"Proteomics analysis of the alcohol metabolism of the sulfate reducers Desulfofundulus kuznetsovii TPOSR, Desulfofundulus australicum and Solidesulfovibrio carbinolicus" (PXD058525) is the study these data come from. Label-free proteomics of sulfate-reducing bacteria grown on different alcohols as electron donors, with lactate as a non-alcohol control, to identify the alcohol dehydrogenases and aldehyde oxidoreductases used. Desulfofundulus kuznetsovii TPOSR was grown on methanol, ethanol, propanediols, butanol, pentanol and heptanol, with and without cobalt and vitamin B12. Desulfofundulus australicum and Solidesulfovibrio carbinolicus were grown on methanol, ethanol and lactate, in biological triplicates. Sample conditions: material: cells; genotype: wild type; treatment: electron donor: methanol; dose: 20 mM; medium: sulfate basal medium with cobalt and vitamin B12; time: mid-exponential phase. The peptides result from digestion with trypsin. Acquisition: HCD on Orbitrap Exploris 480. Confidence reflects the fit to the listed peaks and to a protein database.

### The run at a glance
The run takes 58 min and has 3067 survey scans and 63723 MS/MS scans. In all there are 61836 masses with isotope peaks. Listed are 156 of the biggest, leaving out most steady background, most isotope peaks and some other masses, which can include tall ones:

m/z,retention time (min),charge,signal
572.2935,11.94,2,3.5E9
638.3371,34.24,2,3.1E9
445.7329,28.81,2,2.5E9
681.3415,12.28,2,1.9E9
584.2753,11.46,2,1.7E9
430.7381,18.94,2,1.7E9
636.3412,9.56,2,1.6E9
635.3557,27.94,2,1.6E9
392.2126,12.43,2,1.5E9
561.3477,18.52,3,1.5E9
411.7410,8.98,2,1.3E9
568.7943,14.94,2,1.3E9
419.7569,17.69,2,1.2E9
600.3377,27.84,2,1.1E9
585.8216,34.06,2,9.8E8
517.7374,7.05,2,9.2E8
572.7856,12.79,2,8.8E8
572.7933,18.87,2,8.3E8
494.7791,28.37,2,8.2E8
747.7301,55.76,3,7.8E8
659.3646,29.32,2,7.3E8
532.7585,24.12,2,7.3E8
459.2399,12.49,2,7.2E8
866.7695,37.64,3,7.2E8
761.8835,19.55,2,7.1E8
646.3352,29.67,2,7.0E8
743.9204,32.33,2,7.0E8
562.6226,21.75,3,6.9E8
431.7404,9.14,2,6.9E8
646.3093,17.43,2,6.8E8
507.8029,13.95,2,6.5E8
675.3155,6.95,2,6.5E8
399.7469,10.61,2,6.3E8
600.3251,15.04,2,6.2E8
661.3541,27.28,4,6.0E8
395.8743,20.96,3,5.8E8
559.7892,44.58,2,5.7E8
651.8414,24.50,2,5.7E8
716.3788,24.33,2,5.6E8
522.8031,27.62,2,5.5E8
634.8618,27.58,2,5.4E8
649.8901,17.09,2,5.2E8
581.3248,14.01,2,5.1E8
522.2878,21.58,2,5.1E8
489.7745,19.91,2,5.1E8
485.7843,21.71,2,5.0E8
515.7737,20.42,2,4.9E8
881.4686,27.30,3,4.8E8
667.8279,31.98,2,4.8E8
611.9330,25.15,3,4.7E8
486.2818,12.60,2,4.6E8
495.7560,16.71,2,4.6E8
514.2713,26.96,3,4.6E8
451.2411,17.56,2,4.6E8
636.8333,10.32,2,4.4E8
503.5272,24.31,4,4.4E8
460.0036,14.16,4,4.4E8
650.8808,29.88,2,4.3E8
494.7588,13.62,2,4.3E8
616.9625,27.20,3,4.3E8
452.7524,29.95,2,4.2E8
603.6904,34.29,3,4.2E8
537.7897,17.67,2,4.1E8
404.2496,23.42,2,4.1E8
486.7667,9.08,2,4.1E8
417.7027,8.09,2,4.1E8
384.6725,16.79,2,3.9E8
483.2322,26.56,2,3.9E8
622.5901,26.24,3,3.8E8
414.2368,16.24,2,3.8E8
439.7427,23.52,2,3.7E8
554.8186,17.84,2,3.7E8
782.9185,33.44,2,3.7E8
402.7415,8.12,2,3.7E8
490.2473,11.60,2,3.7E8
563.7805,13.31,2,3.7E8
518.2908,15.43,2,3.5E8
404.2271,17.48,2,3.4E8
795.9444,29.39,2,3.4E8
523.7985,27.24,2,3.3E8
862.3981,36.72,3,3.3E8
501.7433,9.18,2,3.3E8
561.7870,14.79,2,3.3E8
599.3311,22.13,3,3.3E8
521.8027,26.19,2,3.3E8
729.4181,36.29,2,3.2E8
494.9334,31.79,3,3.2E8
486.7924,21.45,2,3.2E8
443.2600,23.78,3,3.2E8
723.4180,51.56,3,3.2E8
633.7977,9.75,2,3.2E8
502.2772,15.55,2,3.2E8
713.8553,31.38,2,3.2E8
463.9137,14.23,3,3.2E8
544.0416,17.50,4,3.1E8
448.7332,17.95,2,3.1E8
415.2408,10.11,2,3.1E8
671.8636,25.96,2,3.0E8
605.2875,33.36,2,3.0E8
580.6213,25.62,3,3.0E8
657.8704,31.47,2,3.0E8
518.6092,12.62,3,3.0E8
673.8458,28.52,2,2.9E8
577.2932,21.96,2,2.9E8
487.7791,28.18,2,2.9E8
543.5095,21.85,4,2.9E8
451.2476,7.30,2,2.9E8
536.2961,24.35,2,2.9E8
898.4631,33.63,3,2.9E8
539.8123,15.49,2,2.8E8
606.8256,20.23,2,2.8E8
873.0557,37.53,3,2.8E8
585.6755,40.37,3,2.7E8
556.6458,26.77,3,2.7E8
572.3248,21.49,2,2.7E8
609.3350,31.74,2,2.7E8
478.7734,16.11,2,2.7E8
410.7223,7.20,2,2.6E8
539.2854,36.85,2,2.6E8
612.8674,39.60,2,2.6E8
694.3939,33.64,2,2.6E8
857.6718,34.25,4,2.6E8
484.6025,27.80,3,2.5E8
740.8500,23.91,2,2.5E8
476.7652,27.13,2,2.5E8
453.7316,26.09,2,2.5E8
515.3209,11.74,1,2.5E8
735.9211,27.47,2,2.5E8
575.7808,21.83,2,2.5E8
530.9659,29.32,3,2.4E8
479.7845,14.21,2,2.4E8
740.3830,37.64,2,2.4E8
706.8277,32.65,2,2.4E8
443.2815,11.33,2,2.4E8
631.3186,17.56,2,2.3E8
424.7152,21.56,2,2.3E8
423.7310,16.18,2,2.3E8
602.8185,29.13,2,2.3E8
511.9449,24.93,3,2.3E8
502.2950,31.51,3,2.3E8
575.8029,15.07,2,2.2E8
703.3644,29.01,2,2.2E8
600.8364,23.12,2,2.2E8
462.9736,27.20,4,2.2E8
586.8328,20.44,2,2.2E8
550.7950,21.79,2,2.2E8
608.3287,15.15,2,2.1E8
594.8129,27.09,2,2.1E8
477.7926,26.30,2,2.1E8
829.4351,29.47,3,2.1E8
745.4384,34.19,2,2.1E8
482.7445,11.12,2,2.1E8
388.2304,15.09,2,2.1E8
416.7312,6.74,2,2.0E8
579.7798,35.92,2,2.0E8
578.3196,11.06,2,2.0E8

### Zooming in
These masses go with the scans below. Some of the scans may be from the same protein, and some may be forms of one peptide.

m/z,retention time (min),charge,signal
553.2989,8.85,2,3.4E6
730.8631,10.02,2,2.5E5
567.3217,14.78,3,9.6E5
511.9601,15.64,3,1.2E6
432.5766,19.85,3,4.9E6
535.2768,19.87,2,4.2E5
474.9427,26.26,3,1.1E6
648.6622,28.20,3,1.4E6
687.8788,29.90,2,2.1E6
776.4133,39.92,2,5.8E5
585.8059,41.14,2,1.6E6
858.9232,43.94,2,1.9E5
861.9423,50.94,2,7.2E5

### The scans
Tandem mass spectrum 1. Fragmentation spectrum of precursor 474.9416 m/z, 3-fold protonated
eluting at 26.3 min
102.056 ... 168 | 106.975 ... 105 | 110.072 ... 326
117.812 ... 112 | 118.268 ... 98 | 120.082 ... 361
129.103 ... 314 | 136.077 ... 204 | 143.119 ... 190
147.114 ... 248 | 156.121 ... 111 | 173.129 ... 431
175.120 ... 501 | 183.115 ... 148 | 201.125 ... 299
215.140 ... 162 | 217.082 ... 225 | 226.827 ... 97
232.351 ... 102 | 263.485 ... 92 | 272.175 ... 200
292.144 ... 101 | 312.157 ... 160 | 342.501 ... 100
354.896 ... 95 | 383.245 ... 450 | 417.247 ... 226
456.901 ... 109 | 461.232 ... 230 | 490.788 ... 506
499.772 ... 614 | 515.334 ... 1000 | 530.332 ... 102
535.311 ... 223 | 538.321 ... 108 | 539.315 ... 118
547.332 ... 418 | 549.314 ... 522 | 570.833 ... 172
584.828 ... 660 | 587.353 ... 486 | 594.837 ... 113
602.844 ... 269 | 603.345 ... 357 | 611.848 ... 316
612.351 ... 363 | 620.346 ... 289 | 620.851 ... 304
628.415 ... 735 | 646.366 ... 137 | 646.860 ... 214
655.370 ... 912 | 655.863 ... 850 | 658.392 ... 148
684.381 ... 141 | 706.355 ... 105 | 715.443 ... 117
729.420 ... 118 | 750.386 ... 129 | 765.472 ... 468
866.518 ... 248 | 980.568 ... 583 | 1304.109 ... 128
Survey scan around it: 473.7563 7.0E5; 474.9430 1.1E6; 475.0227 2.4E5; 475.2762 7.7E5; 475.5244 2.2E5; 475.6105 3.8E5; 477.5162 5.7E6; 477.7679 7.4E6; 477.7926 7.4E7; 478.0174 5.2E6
Ranked matches:
  LSEINTHLGALVR (0.99)
Interpreted peaks:
mz,ion
102.056,immonium E
110.072,immonium H
173.129,a2
175.120,y1
183.115,b2-H2O
201.125,b2
217.082,SE internal
312.157,b3-H2O
383.245,y7++
490.788,y9++
515.334,y5
538.321,y10-H2O++
547.332,y10++
602.844,y11-H2O++
603.345,y11-NH3++
611.848,y11++
612.351,y11++ iso1
628.415,y6
646.366,y12-H2O++
646.860,y12-NH3++
655.370,y12++
765.472,y7
866.518,y8
980.568,y9

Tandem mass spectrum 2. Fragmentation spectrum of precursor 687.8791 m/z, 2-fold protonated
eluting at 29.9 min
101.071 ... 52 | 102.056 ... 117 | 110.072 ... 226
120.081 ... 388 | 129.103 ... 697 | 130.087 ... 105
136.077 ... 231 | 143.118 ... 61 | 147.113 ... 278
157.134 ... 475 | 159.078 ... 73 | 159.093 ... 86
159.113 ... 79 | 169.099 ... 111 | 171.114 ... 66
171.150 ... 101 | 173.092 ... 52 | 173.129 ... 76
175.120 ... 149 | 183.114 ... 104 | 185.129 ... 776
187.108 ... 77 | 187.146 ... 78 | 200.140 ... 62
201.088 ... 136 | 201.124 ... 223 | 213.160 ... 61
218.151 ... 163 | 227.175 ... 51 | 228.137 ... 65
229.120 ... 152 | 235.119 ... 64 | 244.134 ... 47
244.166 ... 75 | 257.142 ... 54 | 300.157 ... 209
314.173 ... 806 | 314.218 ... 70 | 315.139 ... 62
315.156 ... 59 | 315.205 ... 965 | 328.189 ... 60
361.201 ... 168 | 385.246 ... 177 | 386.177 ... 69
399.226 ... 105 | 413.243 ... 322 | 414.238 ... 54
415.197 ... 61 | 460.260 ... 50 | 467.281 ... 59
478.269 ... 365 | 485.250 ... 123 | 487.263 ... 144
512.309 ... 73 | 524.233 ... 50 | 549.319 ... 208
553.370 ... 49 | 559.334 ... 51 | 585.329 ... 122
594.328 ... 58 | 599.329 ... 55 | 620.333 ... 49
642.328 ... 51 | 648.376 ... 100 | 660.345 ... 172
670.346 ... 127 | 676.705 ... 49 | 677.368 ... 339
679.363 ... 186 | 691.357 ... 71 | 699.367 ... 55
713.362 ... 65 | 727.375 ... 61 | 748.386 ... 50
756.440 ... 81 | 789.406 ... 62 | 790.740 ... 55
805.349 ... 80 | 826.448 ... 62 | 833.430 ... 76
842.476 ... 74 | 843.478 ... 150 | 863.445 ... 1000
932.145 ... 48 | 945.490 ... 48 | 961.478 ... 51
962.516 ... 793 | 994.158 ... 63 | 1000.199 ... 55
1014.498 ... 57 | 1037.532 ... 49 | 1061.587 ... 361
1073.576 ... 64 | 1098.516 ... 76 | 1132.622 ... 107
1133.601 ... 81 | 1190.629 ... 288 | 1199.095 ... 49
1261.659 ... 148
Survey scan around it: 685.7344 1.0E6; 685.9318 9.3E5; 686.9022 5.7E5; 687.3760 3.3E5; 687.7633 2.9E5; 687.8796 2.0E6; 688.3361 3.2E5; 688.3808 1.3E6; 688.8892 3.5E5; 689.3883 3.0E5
Ranked matches:
  LAEVVWQAYPAK (0.99)
Interpreted peaks:
mz,ion
101.071,immonium Q
102.056,immonium E
129.103,y1-H2O
130.087,y1-NH3
136.077,immonium Y
147.113,y1
157.134,a2
159.093,immonium W
169.099,PA internal
173.092,AE-CO internal
185.129,b2
200.140,y2-H2O
201.088,AE internal
201.124,y2-NH3
218.151,y2
229.120,EV internal
300.157,AEV internal
314.173,b3
315.205,y3
328.189,EVV internal
385.246,a4
399.226,AEVV internal
413.243,b4
460.260,y4-H2O
478.269,y4
485.250,VWQA internal
512.309,b5
660.345,y6-NH3
677.368,y6
679.363,parent-NH3++
826.448,b7
863.445,y7
945.490,y8-NH3
962.516,y8
1061.587,y9
1190.629,y10
1261.659,y11

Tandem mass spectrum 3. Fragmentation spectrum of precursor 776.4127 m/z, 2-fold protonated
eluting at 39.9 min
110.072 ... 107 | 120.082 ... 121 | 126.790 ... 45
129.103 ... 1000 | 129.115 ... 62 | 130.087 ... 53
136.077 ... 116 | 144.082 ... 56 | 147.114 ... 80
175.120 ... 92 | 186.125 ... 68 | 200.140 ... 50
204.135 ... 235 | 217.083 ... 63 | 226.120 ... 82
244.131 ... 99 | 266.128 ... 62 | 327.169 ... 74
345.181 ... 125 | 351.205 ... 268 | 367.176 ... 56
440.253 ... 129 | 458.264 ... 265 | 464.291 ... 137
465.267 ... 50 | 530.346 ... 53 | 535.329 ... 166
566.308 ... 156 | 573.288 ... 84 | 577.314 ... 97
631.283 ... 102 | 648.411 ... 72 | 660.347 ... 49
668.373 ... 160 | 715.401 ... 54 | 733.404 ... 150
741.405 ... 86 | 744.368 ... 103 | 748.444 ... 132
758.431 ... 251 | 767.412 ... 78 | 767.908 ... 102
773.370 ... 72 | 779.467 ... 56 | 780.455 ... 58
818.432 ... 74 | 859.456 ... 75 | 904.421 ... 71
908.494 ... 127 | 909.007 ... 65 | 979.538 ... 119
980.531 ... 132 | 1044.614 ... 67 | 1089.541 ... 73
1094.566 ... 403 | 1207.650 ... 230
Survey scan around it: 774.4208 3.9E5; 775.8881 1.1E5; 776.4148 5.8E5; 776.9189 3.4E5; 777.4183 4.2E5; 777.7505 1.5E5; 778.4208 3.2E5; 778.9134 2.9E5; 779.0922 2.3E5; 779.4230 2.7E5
Ranked matches:
  TDKIDAEMLALFGK (0.99)
Interpreted peaks:
mz,ion
120.082,immonium F
129.103,y1-H2O
130.087,y1-NH3
147.114,y1
186.125,y2-H2O
204.135,y2
217.083,b2
244.131,DK internal
327.169,b3-H2O
345.181,b3
351.205,y3
440.253,b4-H2O
458.264,b4
464.291,y4
535.329,y5
573.288,b5
648.411,y6
668.373,y12++
767.412,parent-H2O++
767.908,parent-NH3++
773.370,b7
779.467,y7
904.421,b8
908.494,y8
979.538,y9
1094.566,y10
1207.650,y11

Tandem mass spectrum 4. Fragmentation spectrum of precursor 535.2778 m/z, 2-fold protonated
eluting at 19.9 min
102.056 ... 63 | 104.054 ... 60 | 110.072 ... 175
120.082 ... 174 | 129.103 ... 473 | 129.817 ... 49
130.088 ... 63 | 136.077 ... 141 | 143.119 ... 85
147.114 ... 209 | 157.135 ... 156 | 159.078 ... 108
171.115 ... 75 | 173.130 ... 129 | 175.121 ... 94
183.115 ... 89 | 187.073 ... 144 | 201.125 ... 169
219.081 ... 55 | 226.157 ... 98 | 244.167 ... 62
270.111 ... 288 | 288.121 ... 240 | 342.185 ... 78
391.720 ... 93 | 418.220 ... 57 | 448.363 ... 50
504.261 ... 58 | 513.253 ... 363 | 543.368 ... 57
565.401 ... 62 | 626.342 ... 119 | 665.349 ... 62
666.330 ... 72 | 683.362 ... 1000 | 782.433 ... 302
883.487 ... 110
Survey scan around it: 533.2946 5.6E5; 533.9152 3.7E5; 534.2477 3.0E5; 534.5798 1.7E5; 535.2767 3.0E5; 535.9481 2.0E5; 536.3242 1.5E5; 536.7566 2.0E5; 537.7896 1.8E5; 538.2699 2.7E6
Ranked matches:
  DATVGLGGHSR (0.99)
Interpreted peaks:
mz,ion
110.072,immonium H
143.119,GL-CO internal
159.078,a2
171.115,GL internal
173.130,TV-CO internal
175.121,y1
183.115,TV-H2O internal
187.073,b2
201.125,TV internal
270.111,b3-H2O
288.121,b3
342.185,y7++
391.720,y8++
513.253,y5
626.342,y6
665.349,y7-H2O
666.330,y7-NH3
683.362,y7
782.433,y8
883.487,y9

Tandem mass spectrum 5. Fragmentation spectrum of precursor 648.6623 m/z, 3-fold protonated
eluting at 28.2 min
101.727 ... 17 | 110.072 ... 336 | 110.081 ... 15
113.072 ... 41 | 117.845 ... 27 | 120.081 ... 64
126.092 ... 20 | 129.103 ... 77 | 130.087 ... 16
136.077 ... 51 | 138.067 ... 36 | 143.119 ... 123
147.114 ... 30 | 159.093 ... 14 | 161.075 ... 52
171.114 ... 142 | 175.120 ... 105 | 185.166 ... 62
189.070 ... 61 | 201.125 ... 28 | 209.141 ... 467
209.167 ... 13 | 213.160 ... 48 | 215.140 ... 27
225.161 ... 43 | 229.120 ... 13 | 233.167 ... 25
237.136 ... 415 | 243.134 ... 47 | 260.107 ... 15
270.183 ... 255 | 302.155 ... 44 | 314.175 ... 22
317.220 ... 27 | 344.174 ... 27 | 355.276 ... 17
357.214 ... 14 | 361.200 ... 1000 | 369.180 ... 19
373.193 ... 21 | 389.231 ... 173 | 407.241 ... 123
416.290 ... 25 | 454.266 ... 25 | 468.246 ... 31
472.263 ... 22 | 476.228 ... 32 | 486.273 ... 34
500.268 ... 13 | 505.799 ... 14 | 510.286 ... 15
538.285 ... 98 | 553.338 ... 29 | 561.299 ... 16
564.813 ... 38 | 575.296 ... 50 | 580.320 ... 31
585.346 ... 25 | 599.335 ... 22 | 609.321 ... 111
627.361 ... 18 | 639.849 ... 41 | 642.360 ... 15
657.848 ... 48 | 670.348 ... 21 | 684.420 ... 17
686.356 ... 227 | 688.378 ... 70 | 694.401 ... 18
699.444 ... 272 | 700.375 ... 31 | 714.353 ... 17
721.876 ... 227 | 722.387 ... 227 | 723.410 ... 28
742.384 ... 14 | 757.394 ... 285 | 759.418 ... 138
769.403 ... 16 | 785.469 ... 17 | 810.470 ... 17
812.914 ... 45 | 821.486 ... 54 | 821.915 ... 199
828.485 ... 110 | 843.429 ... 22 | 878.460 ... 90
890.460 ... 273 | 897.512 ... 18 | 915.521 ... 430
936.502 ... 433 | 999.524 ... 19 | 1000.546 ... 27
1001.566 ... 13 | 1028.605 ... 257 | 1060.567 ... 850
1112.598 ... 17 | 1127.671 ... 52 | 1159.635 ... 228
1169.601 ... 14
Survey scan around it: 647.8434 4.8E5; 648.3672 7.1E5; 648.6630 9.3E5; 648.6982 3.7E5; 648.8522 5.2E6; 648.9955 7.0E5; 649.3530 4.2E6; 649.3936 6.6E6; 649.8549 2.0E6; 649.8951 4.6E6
Ranked matches:
  GMLEAAGGEGQVLGLDRDR (0.99)
Interpreted peaks:
mz,ion
161.075,a2
175.120,y1
189.070,b2
302.155,b3
564.813,y10++
657.848,y12++
686.356,y13++
714.353,y6-NH3
721.876,y14++
757.394,y15++
812.914,y16-H2O++
821.915,y16++
878.460,y17++
Another precursor seems to contribute: GIVLSEPSVVAVK [z=2] - y1 147.114, b2 171.114, b3 270.183, y3 317.220, y4 416.290, y7 699.444, y8 828.485, y9 915.521, y10 1028.605, y11 1127.671

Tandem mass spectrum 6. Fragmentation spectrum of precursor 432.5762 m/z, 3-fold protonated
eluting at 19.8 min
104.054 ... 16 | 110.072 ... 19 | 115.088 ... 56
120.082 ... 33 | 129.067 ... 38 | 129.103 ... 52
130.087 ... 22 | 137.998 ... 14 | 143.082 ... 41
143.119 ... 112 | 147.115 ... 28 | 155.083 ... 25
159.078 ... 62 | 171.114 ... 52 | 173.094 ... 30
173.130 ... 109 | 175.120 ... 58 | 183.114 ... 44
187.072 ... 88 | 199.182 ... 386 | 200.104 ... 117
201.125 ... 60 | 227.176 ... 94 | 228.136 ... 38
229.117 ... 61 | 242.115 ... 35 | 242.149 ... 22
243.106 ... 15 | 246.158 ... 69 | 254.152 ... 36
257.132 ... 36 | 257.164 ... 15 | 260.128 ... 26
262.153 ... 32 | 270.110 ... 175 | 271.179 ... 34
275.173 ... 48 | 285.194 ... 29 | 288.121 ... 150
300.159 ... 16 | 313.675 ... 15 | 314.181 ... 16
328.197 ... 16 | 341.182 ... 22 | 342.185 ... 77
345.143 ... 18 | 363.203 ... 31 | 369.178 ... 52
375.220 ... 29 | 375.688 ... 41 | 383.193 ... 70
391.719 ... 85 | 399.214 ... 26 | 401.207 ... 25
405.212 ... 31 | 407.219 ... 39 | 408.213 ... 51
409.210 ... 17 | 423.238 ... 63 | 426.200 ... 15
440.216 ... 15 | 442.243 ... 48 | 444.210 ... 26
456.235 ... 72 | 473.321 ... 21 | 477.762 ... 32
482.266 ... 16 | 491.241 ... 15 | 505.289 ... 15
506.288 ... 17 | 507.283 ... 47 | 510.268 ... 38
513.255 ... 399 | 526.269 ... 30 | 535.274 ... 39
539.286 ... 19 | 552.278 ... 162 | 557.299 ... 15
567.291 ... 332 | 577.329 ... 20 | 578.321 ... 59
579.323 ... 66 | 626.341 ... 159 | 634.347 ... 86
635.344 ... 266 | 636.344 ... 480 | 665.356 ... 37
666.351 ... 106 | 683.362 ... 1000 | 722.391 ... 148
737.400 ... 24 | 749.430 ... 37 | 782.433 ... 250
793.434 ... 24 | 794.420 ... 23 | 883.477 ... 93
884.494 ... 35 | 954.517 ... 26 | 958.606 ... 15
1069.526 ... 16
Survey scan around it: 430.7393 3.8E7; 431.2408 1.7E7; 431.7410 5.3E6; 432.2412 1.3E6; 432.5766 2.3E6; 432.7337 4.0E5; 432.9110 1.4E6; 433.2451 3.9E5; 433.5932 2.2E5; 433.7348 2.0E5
Relative to scan 4, the neutral mass is about 226.17 Da heavier. The two peak together, so the shorter may have broken off the longer in the ion source. The peaks in common include that scan's y1, y5, y6, y7, y7++, y8, y8++ and y9.
Ranked matches:
  ILDATVGLGGHSR (0.99)
Interpreted peaks:
mz,ion
110.072,immonium H
143.119,GL-CO internal
155.083,AT-H2O internal
159.078,DA-CO internal
171.114,GL internal
173.094,AT internal
173.130,TV-CO internal
175.120,y1
183.114,TV-H2O internal
187.072,DA internal
199.182,a2
201.125,TV internal
227.176,b2
228.136,GLG internal
229.117,LD internal
257.132,y5++
262.153,y2
270.110,DAT-H2O internal
288.121,DAT internal
300.159,LDA internal
313.675,y6++
342.185,y7++
391.719,y8++
399.214,y3
401.207,LDAT internal
442.243,y9++
456.235,y4
477.762,y10++
513.255,y5
526.269,y11-H2O++
535.274,y11++
626.341,y6
665.356,y7-H2O
683.362,y7
782.433,y8
883.477,y9
954.517,y10
Another precursor seems to contribute: AAGIFTER [z=2] - b2 143.082, b3 200.104, y3 405.212, y4 552.278, y6 722.391

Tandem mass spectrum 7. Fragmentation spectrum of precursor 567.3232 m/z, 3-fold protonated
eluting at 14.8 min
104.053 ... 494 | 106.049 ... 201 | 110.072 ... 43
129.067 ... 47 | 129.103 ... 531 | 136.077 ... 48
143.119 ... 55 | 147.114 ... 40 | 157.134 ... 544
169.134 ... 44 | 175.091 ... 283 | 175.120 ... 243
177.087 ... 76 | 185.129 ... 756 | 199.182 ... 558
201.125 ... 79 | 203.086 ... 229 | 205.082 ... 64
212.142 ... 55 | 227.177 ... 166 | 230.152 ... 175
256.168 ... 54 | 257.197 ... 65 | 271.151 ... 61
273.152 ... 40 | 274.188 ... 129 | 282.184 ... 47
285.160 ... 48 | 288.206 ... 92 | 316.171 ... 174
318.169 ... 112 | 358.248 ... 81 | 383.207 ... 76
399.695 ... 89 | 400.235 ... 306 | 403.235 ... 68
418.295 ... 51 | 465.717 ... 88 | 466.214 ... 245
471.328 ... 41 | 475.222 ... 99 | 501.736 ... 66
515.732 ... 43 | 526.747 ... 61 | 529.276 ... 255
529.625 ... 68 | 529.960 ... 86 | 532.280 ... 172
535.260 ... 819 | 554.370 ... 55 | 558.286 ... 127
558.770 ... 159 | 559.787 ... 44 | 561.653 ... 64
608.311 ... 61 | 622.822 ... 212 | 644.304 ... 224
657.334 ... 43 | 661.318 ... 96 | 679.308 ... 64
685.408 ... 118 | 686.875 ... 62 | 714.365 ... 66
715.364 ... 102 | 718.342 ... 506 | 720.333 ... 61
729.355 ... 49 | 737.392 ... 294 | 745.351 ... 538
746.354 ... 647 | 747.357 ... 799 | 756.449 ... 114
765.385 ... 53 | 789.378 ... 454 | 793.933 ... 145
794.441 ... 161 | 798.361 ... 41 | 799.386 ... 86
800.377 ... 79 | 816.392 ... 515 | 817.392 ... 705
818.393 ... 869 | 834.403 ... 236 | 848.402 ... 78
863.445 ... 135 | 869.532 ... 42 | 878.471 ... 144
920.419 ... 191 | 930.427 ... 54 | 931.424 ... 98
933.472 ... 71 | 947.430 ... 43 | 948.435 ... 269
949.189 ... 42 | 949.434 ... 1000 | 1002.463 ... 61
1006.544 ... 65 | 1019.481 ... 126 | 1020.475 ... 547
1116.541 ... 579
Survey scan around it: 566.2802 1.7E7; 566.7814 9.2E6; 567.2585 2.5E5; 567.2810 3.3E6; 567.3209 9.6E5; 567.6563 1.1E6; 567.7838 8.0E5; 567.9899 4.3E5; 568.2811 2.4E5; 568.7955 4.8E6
Ranked matches:
  ILTKKPVMAGEEEVR (0.99)
Interpreted peaks:
mz,ion
104.053,immonium M
175.120,y1
199.182,a2
227.177,b2
274.188,y2
358.248,TKK internal
403.235,y3
471.328,LTKK internal
501.736,y9-NH3++
529.625,y14+++
529.960,y14+++ iso1
532.280,y4
558.770,y10++
561.653,parent-NH3+++
622.822,y11++
661.318,y5
686.875,y12++
718.342,y6
737.392,y13++
789.378,y7
793.933,y14++
794.441,y14++ iso1
920.419,y8
1002.463,y9-NH3
1019.481,y9
1116.541,y10
Another precursor seems to contribute: LAMATDEPQR [z=2] - b2 185.129, b3 316.171, y3 400.235, y4 529.276, y5 644.304, y6 745.351, y7 816.392, y8 947.430

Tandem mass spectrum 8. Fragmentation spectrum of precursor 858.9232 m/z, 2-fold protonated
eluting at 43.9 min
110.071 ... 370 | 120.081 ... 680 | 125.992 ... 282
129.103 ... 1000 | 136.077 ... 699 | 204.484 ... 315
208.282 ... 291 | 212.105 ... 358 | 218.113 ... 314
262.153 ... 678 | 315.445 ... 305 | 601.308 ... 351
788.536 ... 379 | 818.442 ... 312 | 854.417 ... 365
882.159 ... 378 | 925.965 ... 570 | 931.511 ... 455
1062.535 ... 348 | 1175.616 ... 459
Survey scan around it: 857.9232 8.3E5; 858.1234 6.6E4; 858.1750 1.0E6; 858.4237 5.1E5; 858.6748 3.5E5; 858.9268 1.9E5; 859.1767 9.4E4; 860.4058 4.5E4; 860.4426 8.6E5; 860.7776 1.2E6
Ranked matches:
  KPVMAGEEEVRDNSR (0.60)
  another sequence or form (0.40)
Interpreted peaks:
mz,ion
262.153,y2

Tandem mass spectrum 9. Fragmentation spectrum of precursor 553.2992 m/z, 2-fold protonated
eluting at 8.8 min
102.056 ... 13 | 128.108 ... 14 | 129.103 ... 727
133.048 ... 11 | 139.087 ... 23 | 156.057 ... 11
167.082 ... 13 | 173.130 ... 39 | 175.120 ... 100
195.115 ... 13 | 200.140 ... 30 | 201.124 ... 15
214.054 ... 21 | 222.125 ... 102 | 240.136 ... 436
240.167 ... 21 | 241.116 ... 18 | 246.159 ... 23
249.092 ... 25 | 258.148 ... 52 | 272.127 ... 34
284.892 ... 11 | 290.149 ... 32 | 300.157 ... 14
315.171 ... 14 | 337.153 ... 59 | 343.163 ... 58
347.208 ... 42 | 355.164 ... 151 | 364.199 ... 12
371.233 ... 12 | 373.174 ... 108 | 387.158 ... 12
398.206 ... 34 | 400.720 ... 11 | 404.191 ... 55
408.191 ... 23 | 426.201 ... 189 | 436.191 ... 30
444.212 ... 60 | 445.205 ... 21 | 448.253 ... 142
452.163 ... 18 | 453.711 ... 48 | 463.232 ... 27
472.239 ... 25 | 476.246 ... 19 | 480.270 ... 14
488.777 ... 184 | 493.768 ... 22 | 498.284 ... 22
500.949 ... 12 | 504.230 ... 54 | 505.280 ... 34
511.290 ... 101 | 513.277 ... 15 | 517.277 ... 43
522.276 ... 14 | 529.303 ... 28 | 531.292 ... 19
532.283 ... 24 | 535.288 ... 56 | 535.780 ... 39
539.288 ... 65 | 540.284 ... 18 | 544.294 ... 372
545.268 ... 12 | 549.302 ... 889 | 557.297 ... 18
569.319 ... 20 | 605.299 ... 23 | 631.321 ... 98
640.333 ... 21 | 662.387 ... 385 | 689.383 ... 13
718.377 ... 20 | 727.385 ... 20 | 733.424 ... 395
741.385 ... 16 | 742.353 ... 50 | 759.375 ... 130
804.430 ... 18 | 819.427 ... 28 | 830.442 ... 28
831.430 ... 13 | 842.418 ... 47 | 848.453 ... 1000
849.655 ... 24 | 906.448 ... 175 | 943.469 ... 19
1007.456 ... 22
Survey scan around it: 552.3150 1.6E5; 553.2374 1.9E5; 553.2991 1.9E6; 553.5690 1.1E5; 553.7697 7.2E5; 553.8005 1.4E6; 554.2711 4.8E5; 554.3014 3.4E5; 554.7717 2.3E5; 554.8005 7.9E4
Ranked matches:
  EKDAITTTAR (0.99)
Interpreted peaks:
mz,ion
102.056,a1
175.120,y1
240.136,b2-H2O
246.159,y2
258.148,b2
300.157,DAI internal
315.171,KDA internal
347.208,y3
355.164,b3-H2O
373.174,b3
426.201,b4-H2O
444.212,b4
448.253,y4
480.270,y9-NH3++
488.777,y9++
529.303,a5
531.292,y5-H2O
539.288,b5-H2O
544.294,parent-H2O++
549.302,y5
557.297,b5
640.333,b6-H2O
662.387,y6
733.424,y7
741.385,b7-H2O
830.442,y8-H2O
831.430,y8-NH3
848.453,y8

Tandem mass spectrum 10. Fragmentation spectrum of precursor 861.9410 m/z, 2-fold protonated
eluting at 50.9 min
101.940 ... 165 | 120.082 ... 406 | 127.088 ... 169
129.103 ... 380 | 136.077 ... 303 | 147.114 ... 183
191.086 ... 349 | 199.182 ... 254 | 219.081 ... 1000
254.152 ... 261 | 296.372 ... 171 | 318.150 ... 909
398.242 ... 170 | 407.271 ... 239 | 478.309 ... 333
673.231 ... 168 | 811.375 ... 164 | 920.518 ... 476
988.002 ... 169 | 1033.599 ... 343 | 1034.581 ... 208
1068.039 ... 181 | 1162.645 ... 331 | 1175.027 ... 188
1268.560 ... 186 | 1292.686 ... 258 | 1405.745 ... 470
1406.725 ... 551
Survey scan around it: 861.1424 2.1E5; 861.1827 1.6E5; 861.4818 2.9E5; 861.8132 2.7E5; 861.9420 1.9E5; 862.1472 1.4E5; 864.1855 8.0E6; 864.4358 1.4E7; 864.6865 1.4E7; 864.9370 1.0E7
Ranked matches:
  M[+15.9949]AVNEELAELEAFLK (0.99)
Interpreted peaks:
mz,ion
120.082,immonium F
129.103,y1-H2O
147.114,y1
191.086,a2
219.081,b2
254.152,b3-CH4SO
318.150,b3
407.271,y3
478.309,y4
920.518,y8
1033.599,y9
1162.645,y10
1405.745,y12

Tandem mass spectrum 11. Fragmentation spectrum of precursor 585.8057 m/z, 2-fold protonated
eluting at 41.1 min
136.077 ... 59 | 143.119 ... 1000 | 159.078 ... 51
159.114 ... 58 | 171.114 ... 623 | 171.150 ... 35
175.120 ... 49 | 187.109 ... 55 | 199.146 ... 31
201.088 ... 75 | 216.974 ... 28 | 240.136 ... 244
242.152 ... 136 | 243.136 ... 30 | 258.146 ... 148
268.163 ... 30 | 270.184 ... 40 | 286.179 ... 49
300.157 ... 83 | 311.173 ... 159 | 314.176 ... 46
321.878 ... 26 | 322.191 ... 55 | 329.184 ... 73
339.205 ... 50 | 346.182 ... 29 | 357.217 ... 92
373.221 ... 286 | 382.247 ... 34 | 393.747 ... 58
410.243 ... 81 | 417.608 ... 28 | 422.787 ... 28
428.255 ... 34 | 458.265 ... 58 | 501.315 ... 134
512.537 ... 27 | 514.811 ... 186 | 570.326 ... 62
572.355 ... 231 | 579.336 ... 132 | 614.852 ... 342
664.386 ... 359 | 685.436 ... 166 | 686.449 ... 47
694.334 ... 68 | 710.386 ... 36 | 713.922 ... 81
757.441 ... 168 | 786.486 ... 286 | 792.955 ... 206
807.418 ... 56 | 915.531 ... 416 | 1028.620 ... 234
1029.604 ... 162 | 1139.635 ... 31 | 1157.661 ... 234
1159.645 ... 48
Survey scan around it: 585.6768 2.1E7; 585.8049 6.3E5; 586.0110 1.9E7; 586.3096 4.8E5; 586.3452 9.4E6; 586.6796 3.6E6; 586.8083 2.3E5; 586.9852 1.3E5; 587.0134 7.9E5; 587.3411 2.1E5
Ranked matches: no reliable match
Several fragments fit a peptide of similar m/z: AVASVVAELETLAKPTR [z=3] - b2 171.114, y1 175.120, b3 242.152, b4 329.184, y3 373.221, y4 501.315, y5 572.355, y6 685.436, y7 786.486, y8 915.531

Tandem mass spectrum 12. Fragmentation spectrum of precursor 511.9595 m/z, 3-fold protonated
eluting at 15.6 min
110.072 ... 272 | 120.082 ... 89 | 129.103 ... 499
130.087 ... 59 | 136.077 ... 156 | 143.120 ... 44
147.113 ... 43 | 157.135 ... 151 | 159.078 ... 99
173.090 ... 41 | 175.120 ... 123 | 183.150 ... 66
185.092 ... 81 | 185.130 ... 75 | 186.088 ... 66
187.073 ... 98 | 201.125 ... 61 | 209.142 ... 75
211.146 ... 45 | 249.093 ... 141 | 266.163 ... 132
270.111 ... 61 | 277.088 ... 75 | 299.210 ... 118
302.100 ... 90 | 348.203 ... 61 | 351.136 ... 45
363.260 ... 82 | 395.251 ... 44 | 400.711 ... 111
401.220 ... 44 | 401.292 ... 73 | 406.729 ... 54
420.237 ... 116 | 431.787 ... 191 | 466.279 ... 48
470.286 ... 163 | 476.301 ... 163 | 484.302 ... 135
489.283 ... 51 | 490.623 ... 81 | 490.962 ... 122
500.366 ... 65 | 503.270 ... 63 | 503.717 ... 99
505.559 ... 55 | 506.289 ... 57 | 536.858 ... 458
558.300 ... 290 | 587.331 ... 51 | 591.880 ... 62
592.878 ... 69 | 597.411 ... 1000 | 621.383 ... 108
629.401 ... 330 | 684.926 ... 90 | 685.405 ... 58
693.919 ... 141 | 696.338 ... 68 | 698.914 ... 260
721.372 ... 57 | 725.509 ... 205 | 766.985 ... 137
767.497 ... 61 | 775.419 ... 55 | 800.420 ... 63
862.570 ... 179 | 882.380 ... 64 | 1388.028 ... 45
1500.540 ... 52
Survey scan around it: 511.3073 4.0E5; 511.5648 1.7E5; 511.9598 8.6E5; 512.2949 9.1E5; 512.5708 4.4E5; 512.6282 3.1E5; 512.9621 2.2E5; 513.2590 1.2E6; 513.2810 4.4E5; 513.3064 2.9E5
Ranked matches:
  M[+15.9949]EGQPIHKPVLLR (0.99)
Interpreted peaks:
mz,ion
110.072,immonium H
159.078,EG-CO internal
175.120,y1
183.150,PI-CO internal
186.088,GQ internal
187.073,EG internal
211.146,PI internal
249.093,a2
266.163,HK internal
270.111,b3-CH4SO
277.088,b2
299.210,y5++
348.203,PIH internal
363.260,y6++
401.292,y3
431.787,y7++
476.301,PIHK internal
500.366,y4
506.289,parent-NH3+++
536.858,y9++
558.300,b10-H2O++
597.411,y5
629.401,y11++
685.405,y12-NH3++
693.919,y12++
725.509,y6
862.570,y7

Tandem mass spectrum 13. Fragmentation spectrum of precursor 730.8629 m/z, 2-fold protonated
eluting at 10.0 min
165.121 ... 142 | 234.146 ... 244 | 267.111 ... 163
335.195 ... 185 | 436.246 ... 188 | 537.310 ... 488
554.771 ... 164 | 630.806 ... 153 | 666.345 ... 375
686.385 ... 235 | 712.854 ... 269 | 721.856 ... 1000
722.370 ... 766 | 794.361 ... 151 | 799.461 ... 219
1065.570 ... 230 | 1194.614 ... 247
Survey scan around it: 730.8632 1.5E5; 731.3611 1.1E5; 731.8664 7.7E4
Ranked matches:
  EHEEHLHLTTSK (0.99)
Interpreted peaks:
mz,ion
234.146,y2
267.111,b2
335.195,y3
436.246,y4
554.771,b9-H2O++
666.345,y11++
686.385,y6
721.856,parent-H2O++
799.461,y7
1065.570,y9
1194.614,y10

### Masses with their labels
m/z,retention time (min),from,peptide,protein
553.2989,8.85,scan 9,EKDAITTTAR,rsmH
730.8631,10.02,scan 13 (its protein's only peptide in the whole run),EHEEHLHLTTSK,Oxidoreductase (A0A4P6HSU5) (rests on one peptide)
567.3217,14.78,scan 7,ILTKKPVMAGEEEVR,rsmH
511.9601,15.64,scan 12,M[+15.9949]EGQPIHKPVLLR,rsmH
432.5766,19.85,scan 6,ILDATVGLGGHSR,rsmH
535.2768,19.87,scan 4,DATVGLGGHSR,rsmH
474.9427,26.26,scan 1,LSEINTHLGALVR,IS110 family transposase (A0A4P6HPL1)
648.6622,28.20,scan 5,GMLEAAGGEGQVLGLDRDR,rsmH
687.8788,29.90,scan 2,LAEVVWQAYPAK,rsmH
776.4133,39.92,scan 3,TDKIDAEMLALFGK,IS110 family transposase (A0A4P6HPL1)
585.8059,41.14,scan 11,unassigned,-
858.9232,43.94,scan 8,KPVMAGEEEVRDNSR (uncertain),"rsmH, if the peptide is right"
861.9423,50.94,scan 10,M[+15.9949]AVNEELAELEAFLK,rsmH

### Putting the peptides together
- Scans 1 and 3: 2 peptides of IS110 family transposase (C3Y92_16950, A0A4P6HPL1, Solidesulfovibrio carbinolicus). These scans cover residues 96-109 and 169-181 of its 313 residues.
- Scans 2, 4, 5, 6, 7, 9, 10 and 12: 8 peptides of Ribosomal RNA small subunit methyltransferase H (rsmH, A0A4P6HZ71, Solidesulfovibrio carbinolicus). These scans cover residues 1-13, 27-58, 176-197, 216-230 and 285-299 of its 324 residues. Scan 8 may belong here too.